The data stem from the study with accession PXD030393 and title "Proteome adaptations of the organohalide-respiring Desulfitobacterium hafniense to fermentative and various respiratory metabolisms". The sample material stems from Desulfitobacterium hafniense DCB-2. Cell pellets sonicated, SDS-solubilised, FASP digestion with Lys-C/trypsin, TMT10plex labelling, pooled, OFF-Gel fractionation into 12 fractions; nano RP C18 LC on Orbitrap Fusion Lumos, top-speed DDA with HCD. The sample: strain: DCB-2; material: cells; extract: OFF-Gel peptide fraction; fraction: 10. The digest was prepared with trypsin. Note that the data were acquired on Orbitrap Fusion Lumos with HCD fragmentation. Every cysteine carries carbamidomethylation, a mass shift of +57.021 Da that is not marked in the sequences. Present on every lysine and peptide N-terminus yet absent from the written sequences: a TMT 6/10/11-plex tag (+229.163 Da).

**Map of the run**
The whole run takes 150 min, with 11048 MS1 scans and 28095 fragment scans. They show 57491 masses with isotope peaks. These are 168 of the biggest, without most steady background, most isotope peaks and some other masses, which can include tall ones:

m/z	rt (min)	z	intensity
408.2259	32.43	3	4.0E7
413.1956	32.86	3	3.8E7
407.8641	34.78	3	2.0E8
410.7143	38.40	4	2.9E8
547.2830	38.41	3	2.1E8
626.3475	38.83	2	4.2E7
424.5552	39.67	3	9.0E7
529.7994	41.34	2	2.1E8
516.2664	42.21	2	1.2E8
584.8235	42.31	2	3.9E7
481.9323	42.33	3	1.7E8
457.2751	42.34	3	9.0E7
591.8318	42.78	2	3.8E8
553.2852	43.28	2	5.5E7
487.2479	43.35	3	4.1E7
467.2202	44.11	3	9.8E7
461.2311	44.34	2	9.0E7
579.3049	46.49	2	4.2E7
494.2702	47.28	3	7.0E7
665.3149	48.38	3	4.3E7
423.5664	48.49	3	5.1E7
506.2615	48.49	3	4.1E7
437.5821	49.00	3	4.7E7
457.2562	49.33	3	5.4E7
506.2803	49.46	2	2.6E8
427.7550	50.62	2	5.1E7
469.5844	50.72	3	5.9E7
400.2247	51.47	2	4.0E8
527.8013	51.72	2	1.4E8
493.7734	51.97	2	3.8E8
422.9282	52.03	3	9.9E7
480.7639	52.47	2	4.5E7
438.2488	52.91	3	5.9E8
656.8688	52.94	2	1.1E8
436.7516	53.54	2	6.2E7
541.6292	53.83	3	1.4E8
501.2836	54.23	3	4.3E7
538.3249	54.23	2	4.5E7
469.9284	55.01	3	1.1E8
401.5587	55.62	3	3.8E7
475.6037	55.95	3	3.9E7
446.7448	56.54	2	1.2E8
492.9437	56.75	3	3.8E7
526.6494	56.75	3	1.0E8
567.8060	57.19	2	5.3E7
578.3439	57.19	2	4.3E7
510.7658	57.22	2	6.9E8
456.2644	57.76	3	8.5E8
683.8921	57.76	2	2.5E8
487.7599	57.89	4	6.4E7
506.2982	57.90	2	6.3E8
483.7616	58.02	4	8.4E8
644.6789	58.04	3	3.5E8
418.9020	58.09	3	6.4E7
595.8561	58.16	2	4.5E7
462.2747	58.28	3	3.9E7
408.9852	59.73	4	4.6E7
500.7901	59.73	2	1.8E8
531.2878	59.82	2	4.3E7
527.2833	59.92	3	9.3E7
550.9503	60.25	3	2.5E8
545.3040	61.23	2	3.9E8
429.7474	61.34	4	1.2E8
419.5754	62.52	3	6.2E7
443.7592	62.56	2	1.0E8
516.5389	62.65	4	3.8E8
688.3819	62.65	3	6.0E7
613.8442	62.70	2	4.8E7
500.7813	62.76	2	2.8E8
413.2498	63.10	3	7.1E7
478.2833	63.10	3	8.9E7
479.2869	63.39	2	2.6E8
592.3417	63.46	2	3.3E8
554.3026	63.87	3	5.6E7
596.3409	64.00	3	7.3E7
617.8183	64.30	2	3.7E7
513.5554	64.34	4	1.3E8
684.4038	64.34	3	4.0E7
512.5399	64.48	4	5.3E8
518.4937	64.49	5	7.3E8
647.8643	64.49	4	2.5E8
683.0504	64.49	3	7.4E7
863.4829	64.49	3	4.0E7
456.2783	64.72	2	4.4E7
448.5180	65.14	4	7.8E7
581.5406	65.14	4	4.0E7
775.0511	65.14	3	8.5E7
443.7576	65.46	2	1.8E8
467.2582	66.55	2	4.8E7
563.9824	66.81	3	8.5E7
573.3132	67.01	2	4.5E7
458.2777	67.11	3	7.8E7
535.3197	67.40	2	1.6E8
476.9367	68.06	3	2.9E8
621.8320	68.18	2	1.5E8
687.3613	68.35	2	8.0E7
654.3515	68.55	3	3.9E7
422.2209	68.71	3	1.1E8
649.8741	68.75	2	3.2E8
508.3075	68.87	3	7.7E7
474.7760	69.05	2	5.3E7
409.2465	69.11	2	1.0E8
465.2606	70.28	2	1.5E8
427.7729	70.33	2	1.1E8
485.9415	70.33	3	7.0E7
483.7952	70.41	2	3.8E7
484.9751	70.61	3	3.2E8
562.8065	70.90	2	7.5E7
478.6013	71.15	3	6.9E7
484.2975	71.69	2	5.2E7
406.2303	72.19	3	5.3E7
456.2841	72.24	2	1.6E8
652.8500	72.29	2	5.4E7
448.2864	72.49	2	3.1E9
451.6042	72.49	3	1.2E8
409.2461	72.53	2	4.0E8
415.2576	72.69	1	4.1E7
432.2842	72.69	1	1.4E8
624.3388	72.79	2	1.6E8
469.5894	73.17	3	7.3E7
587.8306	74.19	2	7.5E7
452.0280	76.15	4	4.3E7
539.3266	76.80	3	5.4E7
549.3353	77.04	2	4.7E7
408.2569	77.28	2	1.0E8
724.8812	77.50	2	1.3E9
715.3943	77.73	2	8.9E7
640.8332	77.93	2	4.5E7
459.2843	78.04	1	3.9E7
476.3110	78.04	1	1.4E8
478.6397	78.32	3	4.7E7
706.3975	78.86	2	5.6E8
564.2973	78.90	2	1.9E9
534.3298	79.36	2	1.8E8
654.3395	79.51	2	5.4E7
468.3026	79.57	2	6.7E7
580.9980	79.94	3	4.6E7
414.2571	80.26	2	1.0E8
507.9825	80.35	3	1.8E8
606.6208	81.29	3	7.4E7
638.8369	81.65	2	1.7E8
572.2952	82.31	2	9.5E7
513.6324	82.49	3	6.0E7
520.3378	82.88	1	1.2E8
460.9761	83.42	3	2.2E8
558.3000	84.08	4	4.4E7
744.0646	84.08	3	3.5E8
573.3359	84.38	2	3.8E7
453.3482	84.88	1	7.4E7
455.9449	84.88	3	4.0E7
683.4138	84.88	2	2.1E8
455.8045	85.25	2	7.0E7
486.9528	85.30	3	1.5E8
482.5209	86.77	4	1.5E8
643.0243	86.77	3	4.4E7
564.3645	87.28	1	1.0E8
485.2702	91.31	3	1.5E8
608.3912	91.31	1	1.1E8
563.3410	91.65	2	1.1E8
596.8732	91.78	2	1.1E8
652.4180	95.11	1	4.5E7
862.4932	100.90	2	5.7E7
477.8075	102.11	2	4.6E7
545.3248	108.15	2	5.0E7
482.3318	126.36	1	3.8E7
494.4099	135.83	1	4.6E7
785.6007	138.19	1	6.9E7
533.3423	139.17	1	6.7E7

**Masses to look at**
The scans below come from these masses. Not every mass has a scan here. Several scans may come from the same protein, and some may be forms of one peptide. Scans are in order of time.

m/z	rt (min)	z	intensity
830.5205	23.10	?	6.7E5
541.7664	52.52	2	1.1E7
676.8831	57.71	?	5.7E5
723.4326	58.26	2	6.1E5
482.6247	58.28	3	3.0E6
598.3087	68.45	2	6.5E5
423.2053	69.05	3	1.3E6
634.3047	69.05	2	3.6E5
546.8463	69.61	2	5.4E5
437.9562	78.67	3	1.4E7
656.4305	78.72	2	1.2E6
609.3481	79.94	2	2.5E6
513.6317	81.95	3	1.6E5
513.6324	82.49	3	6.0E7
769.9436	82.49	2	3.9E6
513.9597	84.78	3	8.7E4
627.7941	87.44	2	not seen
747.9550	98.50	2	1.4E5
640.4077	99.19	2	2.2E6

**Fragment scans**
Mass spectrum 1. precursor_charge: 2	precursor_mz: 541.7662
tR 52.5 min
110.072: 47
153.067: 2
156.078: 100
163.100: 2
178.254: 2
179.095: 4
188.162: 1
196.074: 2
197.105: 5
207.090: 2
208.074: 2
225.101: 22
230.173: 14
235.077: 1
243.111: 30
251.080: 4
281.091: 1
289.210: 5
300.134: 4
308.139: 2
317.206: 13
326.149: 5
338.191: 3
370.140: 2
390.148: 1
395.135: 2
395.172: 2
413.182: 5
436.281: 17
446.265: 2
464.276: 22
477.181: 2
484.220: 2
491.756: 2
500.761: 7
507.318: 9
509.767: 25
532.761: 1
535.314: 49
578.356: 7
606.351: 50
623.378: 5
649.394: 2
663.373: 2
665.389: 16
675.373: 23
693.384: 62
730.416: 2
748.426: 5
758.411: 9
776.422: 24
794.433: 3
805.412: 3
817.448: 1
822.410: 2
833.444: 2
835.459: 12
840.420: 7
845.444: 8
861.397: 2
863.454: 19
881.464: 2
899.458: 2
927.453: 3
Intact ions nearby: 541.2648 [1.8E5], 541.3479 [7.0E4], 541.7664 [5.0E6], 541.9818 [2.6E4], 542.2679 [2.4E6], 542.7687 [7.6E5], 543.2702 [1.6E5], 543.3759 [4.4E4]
Suggested sequence: SFAASM[Oxidation]SH [near certain, 99%]
From: L-seryl-tRNA(Sec) selenium transferase (selA, B8FUK2)
Assigned peaks: y1 (156.078) | b5 (693.384) | b4 (606.351) | b3 (535.314) | imm. H (110.072) | y2 (243.111) | prec-CH4SO 2+ (509.767) | b6-CH4SO (776.422) | b5-H2O (675.373) | b2 (464.276) | y2-H2O (225.101) | b7-CH4SO (863.454) | a2 (436.281) | a5 (665.389) | tag ion (230.173) | b1 (317.206) | a3 (507.318) | a4 (578.356) | b6 (840.420) | a1 (289.210) | y3-CH4SO (326.149) | y4-CH4SO (413.182) | b7 (927.453) | b6-H2O (822.410) | y5-CH4SO (484.220) | a7 (899.458) | b2-H2O (446.265) | y4 (477.181) | prec-H2O 2+ (532.761) | int SM[Oxidation] (235.077) | y3 (390.148)

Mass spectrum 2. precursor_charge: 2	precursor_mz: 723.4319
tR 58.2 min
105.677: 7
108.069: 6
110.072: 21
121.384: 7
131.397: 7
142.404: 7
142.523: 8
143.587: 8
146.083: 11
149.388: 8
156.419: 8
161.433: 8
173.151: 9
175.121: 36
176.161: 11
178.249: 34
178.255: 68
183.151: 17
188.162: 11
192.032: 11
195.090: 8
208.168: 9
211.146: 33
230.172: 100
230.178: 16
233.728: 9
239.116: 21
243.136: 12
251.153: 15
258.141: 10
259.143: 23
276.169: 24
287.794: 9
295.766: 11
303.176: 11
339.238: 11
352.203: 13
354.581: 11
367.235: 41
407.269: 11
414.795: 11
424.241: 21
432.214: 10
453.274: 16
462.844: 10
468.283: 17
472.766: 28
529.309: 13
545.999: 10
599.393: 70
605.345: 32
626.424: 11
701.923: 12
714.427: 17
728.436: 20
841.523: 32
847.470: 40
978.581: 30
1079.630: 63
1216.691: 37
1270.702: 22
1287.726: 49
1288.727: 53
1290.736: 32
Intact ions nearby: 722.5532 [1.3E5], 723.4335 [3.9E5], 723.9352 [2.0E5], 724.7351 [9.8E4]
Suggested sequence: HTHIEPLITR [near certain, 99%]
From: L-seryl-tRNA(Sec) selenium transferase (selA, B8FUK2)
Assigned peaks: tag ion (230.172) | y5 (599.393) | y9 (1079.630) | b1 (367.235) | b5 (847.470) | y1 (175.121) | b3 (605.345) | y7 (841.523) | y8 (978.581) | b6 2+ (472.766) | y2 (276.169) | y2-NH3 (259.143) | b5 2+ (424.241) | imm. H (110.072) | y6 (728.436) | prec-H2O 2+ (714.427) | b2 (468.283) | int IEPL (453.274) | b7 2+ (529.309) | int THI (352.203) | a1 (339.238)

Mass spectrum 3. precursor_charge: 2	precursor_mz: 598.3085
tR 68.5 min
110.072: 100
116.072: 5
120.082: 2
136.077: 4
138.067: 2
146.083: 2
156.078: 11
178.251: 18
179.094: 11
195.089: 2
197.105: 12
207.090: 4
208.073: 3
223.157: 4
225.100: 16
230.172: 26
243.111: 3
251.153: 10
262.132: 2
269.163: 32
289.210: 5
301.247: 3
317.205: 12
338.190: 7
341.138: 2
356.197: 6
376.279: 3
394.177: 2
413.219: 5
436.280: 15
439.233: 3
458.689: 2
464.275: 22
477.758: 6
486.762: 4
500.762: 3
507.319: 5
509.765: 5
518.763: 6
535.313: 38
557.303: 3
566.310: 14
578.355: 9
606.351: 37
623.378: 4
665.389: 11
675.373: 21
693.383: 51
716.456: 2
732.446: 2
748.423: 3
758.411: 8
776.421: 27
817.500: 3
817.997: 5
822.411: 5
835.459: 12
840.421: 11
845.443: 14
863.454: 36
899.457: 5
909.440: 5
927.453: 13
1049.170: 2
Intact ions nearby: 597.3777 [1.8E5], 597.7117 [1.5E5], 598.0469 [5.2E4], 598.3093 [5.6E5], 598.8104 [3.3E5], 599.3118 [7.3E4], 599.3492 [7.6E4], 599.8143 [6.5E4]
Against scan 1, the neutral mass is about 113.08 Da heavier. The peaks in common include scan 1's b1, b2, b3, b4, b5, b6 and b7. Shifted by that mass: that scan's y1 to 269.163 (y2 here), y2 to 356.197 (y3 here).
Suggested sequence: SFAASM[Oxidation]SHL [near certain, 99%]
From: L-seryl-tRNA(Sec) selenium transferase (selA, B8FUK2)
Assigned peaks: imm. H (110.072) | b5 (693.383) | b3 (535.313) | b4 (606.351) | b7-CH4SO (863.454) | y2 (269.163) | b6-CH4SO (776.421) | tag ion (230.172) | b2 (464.275) | b5-H2O (675.373) | int SH (225.100) | a2 (436.280) | prec-CH4SO 2+ (566.310) | b7 (927.453) | int SH-CO (197.105) | b1 (317.205) | a5 (665.389) | b6 (840.421) | y2-H2O (251.153) | a4 (578.355) | y3-H2O (338.190) | y3 (356.197) | b6-H2O (822.411) | a7 (899.457) | a3 (507.319) | b7-H2O (909.440) | a1 (289.210) | int SH-H2O (207.090) | y4-CH4SO (439.233) | imm. F (120.082)

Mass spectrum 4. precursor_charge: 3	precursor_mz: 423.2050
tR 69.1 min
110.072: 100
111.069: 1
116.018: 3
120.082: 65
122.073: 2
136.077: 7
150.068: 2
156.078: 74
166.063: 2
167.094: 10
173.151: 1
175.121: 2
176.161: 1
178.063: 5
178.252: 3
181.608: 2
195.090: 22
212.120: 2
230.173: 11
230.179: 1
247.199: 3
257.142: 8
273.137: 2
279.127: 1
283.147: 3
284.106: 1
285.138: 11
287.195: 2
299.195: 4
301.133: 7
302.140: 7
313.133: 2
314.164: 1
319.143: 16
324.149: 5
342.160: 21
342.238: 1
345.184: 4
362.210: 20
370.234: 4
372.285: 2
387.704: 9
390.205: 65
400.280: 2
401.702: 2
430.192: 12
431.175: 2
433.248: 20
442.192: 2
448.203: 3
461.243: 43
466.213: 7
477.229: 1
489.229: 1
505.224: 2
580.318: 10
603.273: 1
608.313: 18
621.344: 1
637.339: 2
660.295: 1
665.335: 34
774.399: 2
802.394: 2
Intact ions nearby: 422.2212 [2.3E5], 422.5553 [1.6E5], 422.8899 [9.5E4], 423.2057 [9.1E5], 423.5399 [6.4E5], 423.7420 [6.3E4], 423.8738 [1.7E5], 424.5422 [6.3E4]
Suggested sequence: CAFGHFYH [near certain, 99%]
From: Methyl-accepting chemotaxis sensory transducer (Dhaf_2177, B8FSK0)
Assigned peaks: imm. H (110.072) | y1 (156.078) | imm. F (120.082) | b1 (390.205) | b2 (461.243) | b4 (665.335) | int GH (195.090) | int FGH (342.160) | a1 (362.210) | a2 (433.248) | b3 (608.313) | y2 (319.143) | tag ion (230.173) | int HF (285.138) | a3 (580.318) | int GH-CO (167.094) | int HF-CO (257.142) | y2-H2O (301.133) | imm. Y (136.077) | y4 2+ (302.140) | y3 (466.213) | y3-H2O (448.203) | a5 (774.399) | b5 2+ (401.702) | b5 (802.394) | a4 (637.339) | int GHFY (505.224) | y4 (603.273) | int FGHF (489.229) | y5 (660.295)

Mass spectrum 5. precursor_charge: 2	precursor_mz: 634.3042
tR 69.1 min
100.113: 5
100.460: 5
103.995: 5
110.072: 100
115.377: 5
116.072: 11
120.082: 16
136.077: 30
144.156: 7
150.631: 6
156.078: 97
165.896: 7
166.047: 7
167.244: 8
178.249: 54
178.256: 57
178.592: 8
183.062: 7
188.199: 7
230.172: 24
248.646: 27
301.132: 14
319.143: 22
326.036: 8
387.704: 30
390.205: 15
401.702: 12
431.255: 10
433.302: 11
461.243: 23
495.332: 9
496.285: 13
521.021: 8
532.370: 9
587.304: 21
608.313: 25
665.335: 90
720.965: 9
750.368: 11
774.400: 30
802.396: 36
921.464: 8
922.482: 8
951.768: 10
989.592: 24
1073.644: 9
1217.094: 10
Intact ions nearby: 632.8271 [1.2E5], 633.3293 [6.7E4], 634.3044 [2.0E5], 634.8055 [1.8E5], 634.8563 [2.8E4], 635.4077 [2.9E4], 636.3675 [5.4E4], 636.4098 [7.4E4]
The same neutral mass as scan 4, at another charge and at about the same time. The peaks in common include that scan's b1, b2, b3, b4, b5, b5 2+, y1 and y2.
Suggested sequence: CAFGHFYH [near certain, 99%]
From: Methyl-accepting chemotaxis sensory transducer (Dhaf_2177, B8FSK0)
Assigned peaks: imm. H (110.072) | y1 (156.078) | b4 (665.335) | b5 (802.396) | imm. Y (136.077) | a5 (774.400) | b3 (608.313) | tag ion (230.172) | b2 (461.243) | y2 (319.143) | imm. F (120.082) | b1 (390.205) | y2-H2O (301.132) | b5 2+ (401.702)

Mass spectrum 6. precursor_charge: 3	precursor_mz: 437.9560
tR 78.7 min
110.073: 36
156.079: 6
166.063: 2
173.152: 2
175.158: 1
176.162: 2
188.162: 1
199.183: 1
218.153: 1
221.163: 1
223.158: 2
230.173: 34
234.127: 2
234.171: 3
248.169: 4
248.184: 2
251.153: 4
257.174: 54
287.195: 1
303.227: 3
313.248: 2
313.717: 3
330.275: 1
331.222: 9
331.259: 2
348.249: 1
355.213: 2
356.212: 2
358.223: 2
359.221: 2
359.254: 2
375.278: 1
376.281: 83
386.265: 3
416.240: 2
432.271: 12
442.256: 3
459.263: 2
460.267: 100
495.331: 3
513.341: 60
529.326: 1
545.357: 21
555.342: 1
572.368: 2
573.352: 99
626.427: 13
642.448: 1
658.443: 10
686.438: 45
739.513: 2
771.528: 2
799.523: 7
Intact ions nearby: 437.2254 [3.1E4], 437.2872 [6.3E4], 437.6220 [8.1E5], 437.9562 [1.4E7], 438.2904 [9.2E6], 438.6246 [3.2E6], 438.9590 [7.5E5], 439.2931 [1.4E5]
Suggested sequence: TELLLHK [near certain, 99%]
From: Putative ATP-dependent helicase (Dhaf_4009, B8FT03)
Assigned peaks: b2 (460.267) | b3 (573.352) | y1 (376.281) | y2 (513.341) | y2 2+ (257.174) | b4 (686.438) | imm. H (110.073) | tag ion (230.173) | a3 (545.357) | y3 (626.427) | a2 (432.271) | a4 (658.443) | b1 (331.222) | b5 (799.523) | int LH (251.153) | y3 2+ (313.717) | b2-H2O (442.256) | y2-H2O (495.331) | a1 (303.227) | y1-NH3 (359.254) | int LH-CO (223.158) | y4 (739.513) | a5 (771.528) | b3-H2O (555.342)

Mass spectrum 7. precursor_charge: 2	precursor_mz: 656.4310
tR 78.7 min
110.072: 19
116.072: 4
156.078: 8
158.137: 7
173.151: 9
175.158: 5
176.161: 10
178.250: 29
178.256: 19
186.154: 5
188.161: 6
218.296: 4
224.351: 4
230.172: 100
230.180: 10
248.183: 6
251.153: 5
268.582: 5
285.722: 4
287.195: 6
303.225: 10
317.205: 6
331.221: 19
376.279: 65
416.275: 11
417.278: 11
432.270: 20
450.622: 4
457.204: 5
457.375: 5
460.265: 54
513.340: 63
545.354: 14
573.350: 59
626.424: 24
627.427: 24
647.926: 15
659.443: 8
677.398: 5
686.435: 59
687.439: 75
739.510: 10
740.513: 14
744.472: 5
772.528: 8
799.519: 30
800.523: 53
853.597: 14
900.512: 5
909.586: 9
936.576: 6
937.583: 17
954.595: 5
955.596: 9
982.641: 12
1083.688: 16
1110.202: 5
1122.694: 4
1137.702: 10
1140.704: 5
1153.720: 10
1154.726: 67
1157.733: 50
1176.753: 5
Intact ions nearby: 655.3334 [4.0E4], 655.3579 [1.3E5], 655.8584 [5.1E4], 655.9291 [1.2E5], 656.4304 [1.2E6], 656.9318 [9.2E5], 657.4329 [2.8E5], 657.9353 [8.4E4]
Same neutral mass as scan 6, in a different charge state and at about the same time. The peaks in common include that scan's b2, b3, b4, b5, y1, y2, y3 and y4.
Suggested sequence: TELLLHK [near certain, 98%]
From: Putative ATP-dependent helicase (Dhaf_4009, B8FT03)
Assigned peaks: tag ion (230.172) | y1 (376.279) | y2 (513.340) | b3 (573.350) | b4 (686.435) | b2 (460.265) | b5 (799.519) | y3 (626.424) | a2 (432.270) | b1 (331.221) | imm. H (110.072) | a3 (545.354) | y4 (739.510) | a1 (303.225) | b6 (936.576)

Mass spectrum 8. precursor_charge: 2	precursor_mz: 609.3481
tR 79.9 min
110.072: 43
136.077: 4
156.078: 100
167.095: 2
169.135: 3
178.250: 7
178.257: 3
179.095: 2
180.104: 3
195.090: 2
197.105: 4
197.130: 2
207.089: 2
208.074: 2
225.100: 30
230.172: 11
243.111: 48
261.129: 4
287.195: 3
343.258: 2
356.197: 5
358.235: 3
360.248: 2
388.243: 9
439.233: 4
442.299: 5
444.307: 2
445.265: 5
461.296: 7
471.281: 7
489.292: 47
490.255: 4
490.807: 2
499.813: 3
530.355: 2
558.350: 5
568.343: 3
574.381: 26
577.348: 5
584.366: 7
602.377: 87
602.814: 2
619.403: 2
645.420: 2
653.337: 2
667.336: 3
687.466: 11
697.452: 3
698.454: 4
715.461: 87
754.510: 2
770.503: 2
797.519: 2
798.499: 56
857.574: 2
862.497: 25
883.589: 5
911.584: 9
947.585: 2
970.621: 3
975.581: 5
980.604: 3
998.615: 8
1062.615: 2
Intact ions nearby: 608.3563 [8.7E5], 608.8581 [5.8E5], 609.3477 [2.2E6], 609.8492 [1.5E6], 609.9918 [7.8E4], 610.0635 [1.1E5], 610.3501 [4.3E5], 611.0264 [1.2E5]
Suggested sequence: GTTILM[Oxidation]ISH [near certain, 99%]
From: ABC transporter related (Dhaf_3888, B8FSB6)
Assigned peaks: y1 (156.078) | b5 (715.461) | b4 (602.377) | b6-CH4SO (798.499) | y2 (243.111) | b3 (489.292) | imm. H (110.072) | y2-H2O (225.100) | a4 (574.381) | b6 (862.497) | tag ion (230.172) | a5 (687.466) | b7-CH4SO (911.584) | b2 (388.243) | b8-CH4SO (998.615) | b4-H2O (584.366) | b3-H2O (471.281) | a3 (461.296) | prec-CH4SO 2+ (577.348) | y3 (356.197) | b7 (975.581) | int LM[Oxidation] (261.129) | y4-CH4SO (439.233) | b5-H2O (697.452) | b1 (287.195) | a2 (360.248) | b8 (1062.615) | a7 (947.585)

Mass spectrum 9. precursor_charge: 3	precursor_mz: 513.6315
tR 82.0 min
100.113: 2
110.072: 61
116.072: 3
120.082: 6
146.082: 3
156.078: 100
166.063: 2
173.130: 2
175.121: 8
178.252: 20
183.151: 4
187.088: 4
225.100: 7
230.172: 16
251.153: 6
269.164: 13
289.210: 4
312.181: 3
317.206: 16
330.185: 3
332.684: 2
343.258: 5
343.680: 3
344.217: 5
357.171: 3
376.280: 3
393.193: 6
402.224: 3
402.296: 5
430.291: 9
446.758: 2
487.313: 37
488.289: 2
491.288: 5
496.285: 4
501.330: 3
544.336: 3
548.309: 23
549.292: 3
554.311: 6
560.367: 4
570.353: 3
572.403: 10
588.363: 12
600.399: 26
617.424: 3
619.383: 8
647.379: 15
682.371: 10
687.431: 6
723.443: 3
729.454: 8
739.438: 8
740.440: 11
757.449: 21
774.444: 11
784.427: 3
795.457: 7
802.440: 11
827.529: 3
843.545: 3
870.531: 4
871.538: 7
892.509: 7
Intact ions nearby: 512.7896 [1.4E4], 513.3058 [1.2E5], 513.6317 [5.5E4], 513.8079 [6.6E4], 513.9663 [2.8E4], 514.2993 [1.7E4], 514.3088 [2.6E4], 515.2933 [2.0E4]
Suggested sequence: NFGVPLQEIHR [near certain, 99%]
From: ABC transporter related (Dhaf_3888, B8FSB6)
Assigned peaks: imm. H (110.072) | b3 (548.309) | tag ion (230.172) | b4 (647.379) | y5 (682.371) | a4 (619.383) | y1 (175.121) | y6 (795.457) | y7 (892.509) | imm. F (120.082) | y4 (554.311) | b1 (344.217) | b2 (491.288) | y2 (312.181) | y5-H2O 2+ (332.684) | y7 2+ (446.758)

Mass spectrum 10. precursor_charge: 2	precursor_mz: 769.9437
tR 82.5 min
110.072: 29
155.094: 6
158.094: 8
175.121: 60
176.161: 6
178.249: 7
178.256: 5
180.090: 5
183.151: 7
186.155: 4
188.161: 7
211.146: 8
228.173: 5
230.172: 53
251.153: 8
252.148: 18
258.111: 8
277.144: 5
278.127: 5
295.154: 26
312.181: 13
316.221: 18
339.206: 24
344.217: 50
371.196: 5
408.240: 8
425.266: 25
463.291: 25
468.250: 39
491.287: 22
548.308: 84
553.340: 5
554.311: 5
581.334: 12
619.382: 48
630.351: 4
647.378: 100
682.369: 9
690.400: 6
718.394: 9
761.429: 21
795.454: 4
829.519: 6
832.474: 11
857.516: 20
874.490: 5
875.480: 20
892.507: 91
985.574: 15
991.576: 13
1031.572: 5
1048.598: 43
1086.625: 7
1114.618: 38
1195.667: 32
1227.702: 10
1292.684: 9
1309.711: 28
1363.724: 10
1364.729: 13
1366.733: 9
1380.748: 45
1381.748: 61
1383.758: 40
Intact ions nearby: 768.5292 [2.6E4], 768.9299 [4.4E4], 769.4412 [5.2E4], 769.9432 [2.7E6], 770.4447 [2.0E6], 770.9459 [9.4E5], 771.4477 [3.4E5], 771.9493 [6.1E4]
Same neutral mass as scan 9, at another charge and at about the same time. Recurring here: that scan's b3, b4, y1, y2, y4, y5, y6 and y7.
Suggested sequence: NFGVPLQEIHR [near certain, 99%]
From: ABC transporter related (Dhaf_3888, B8FSB6)
Assigned peaks: b4 (647.378) | y7 (892.507) | b3 (548.308) | y1 (175.121) | tag ion (230.172) | b1 (344.217) | a4 (619.382) | y9 (1048.598) | int PLQE (468.250) | b8 (1114.618) | y10 (1195.667) | imm. H (110.072) | y2-NH3 (295.154) | a2 (463.291) | y3 (425.266) | int PLQ (339.206) | b2 (491.287) | prec-NH3 2+ (761.429) | y7-NH3 (875.480) | b6 (857.516) | a1 (316.221) | b7 (985.574) | y2 (312.181) | y8 (991.576) | int PLQEI (581.334) | b9 (1227.702) | int PLQEIH (718.394) | y5 (682.369) | int QE (258.111) | int PL (211.146) | y3-NH3 (408.240) | y1-NH3 (158.094) | int IH (251.153) | int PL-CO (183.151) | a8 (1086.625) | a6 (829.519) | y4 (554.311) | y9-NH3 (1031.572) | y7-H2O (874.490) | int LQE (371.196) | b4-NH3 (630.351) | y6 (795.454)

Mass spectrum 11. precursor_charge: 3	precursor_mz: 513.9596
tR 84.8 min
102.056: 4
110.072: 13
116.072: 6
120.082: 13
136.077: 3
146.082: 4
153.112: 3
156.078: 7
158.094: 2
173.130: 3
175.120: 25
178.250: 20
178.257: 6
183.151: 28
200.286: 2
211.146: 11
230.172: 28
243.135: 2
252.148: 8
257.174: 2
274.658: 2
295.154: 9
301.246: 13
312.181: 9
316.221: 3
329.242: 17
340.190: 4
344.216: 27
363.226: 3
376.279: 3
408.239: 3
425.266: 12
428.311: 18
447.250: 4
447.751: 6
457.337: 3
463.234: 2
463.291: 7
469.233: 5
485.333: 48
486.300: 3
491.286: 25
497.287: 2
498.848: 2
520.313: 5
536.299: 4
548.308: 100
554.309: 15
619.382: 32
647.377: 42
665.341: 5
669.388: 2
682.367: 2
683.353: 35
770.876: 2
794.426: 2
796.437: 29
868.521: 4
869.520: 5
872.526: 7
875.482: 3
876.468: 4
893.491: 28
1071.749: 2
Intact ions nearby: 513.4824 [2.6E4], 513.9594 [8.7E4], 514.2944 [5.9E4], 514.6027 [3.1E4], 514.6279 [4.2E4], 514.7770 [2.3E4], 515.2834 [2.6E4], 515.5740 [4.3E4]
Against scan 10, the neutral mass is about 0.98 Da heavier. Shared peaks include scan 10's b1, b2, b3, b4, y1, y2, y3 and y4. Moved by the same mass: that scan's y5 to 683.353, y6 to 796.437, y7 to 893.491.
Suggested sequence: NFGVPLQ[Deamidated]EIHR [near certain, 98%]
From: ABC transporter related (Dhaf_3888, B8FSB6)
Assigned peaks: b3 (548.308) | b4 (647.377) | y5 (683.353) | a4 (619.382) | y6 (796.437) | tag ion (230.172) | y7 (893.491) | int PL-CO (183.151) | b1 (344.216) | y1 (175.120) | b2 (491.286) | y4 (554.309) | imm. H (110.072) | imm. F (120.082) | y3 (425.266) | int PL (211.146) | y2 (312.181) | y2-NH3 (295.154) | a2 (463.291) | int PLQ[Deamidated]E (469.233) | a3 (520.313) | y5-H2O (665.341) | int PLQ[Deamidated] (340.190) | y7 2+ (447.250) | y4-H2O (536.299) | y7-NH3 (876.468) | imm. E (102.056) | y7-H2O (875.482) | a1 (316.221) | y3-NH3 (408.239) | int LQ[Deamidated] (243.135) | y1-NH3 (158.094)

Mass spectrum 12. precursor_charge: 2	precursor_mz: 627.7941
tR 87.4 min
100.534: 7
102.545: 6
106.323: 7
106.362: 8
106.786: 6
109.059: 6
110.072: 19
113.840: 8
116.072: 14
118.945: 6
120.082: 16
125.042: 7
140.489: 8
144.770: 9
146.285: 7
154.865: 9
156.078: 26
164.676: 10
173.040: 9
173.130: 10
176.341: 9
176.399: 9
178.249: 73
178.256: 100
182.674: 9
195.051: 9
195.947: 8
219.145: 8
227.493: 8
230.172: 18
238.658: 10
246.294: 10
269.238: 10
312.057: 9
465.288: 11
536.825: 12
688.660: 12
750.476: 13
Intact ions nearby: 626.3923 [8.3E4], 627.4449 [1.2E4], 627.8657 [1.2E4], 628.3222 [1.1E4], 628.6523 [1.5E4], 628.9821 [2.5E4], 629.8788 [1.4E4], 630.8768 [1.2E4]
Suggested sequence: no reliable match

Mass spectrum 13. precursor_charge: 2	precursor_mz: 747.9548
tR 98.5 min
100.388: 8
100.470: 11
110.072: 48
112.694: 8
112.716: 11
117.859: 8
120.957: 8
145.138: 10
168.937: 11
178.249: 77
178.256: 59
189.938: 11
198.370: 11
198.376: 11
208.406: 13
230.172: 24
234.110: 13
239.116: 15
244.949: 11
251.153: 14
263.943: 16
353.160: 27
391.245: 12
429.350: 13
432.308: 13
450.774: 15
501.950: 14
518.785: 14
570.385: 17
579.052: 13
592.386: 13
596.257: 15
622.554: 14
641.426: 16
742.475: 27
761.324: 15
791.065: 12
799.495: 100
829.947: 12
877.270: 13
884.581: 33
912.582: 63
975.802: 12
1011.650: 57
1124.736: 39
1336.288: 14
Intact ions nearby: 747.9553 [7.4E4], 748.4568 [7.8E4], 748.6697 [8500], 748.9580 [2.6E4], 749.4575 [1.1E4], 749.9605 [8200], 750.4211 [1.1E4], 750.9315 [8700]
Suggested sequence: LINATGIVLHTN [near certain, 99%]
From: L-seryl-tRNA(Sec) selenium transferase (selA, B8FUK2)
Assigned peaks: b6 (799.495) | b7 (912.582) | b8 (1011.650) | imm. H (110.072) | b9 (1124.736) | a7 (884.581) | y3-H2O (353.160) | b5 (742.475) | tag ion (230.172) | b3 (570.385) | b4 (641.426) | int HT (239.116) | int LH (251.153) | y2 (234.110)

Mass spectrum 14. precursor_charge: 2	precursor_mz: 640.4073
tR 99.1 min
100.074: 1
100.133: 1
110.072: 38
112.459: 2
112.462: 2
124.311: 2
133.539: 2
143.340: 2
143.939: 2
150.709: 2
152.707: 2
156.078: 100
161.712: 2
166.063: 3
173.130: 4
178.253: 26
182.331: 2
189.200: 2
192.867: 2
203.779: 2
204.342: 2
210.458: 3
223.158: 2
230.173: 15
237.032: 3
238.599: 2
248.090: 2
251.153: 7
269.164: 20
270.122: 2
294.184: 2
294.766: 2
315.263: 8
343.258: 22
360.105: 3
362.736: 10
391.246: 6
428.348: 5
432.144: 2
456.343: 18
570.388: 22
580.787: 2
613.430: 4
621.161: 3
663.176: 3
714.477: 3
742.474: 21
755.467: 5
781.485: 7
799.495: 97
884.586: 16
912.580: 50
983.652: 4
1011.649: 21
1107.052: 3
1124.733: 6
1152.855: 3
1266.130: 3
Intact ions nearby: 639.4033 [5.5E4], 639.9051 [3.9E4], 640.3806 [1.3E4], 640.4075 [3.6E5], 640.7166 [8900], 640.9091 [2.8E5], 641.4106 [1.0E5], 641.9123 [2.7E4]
Compared with scan 13, this peptide measures about 215.10 Da lighter. Shared peaks include that scan's b3, b5, b6, b7, b8 and b9.
Suggested sequence: LINATGIVLH [near certain, 99%]
From: L-seryl-tRNA(Sec) selenium transferase (selA, B8FUK2)
Assigned peaks: y1 (156.078) | b6 (799.495) | b7 (912.580) | imm. H (110.072) | b3 (570.388) | b1 (343.258) | b8 (1011.649) | b5 (742.474) | y2 (269.164) | b2 (456.343) | a7 (884.586) | tag ion (230.173) | a1 (315.263) | b6-H2O (781.485) | y2-H2O (251.153) | b9 (1124.733) | a2 (428.348) | a8 (983.652) | a5 (714.477)

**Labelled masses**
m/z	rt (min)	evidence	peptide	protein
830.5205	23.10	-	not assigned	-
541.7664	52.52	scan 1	SFAASM[Oxidation]SH	selA
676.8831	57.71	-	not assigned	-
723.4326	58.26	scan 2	HTHIEPLITR	selA
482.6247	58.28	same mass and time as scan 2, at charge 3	HTHIEPLITR	selA
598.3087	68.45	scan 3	SFAASM[Oxidation]SHL	selA
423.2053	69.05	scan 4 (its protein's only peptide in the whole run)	CAFGHFYH	Methyl-accepting chemotaxis sensory transducer (B8FSK0) (rests on one peptide)
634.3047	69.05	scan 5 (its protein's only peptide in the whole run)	CAFGHFYH	Methyl-accepting chemotaxis sensory transducer (B8FSK0) (rests on one peptide)
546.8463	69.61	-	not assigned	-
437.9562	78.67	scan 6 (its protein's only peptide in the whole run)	TELLLHK	Putative ATP-dependent helicase (B8FT03) (rests on one peptide)
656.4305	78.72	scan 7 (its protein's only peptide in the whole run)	TELLLHK	Putative ATP-dependent helicase (B8FT03) (rests on one peptide)
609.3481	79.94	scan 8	GTTILM[Oxidation]ISH	ABC transporter related (B8FSB6)
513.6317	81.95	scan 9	NFGVPLQEIHR	ABC transporter related (B8FSB6)
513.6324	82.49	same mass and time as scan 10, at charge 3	NFGVPLQEIHR	ABC transporter related (B8FSB6)
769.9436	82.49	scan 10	NFGVPLQEIHR	ABC transporter related (B8FSB6)
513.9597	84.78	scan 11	NFGVPLQ[Deamidated]EIHR	ABC transporter related (B8FSB6)
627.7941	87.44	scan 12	not assigned	-
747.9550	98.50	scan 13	LINATGIVLHTN	selA
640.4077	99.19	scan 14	LINATGIVLH	selA

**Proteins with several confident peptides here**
- Scans 1, 2, 3, 13 and 14: 5 peptides of L-seryl-tRNA(Sec) selenium transferase (selA, B8FUK2). These scans cover residues 58-66, 94-105 and 142-151 of its 476 residues.
- Scans 8, 9, 10 and 11: 2 peptides of ABC transporter related (Dhaf_3888, B8FSB6). These scans cover residues 113-123 and 502-510 of its 593 residues.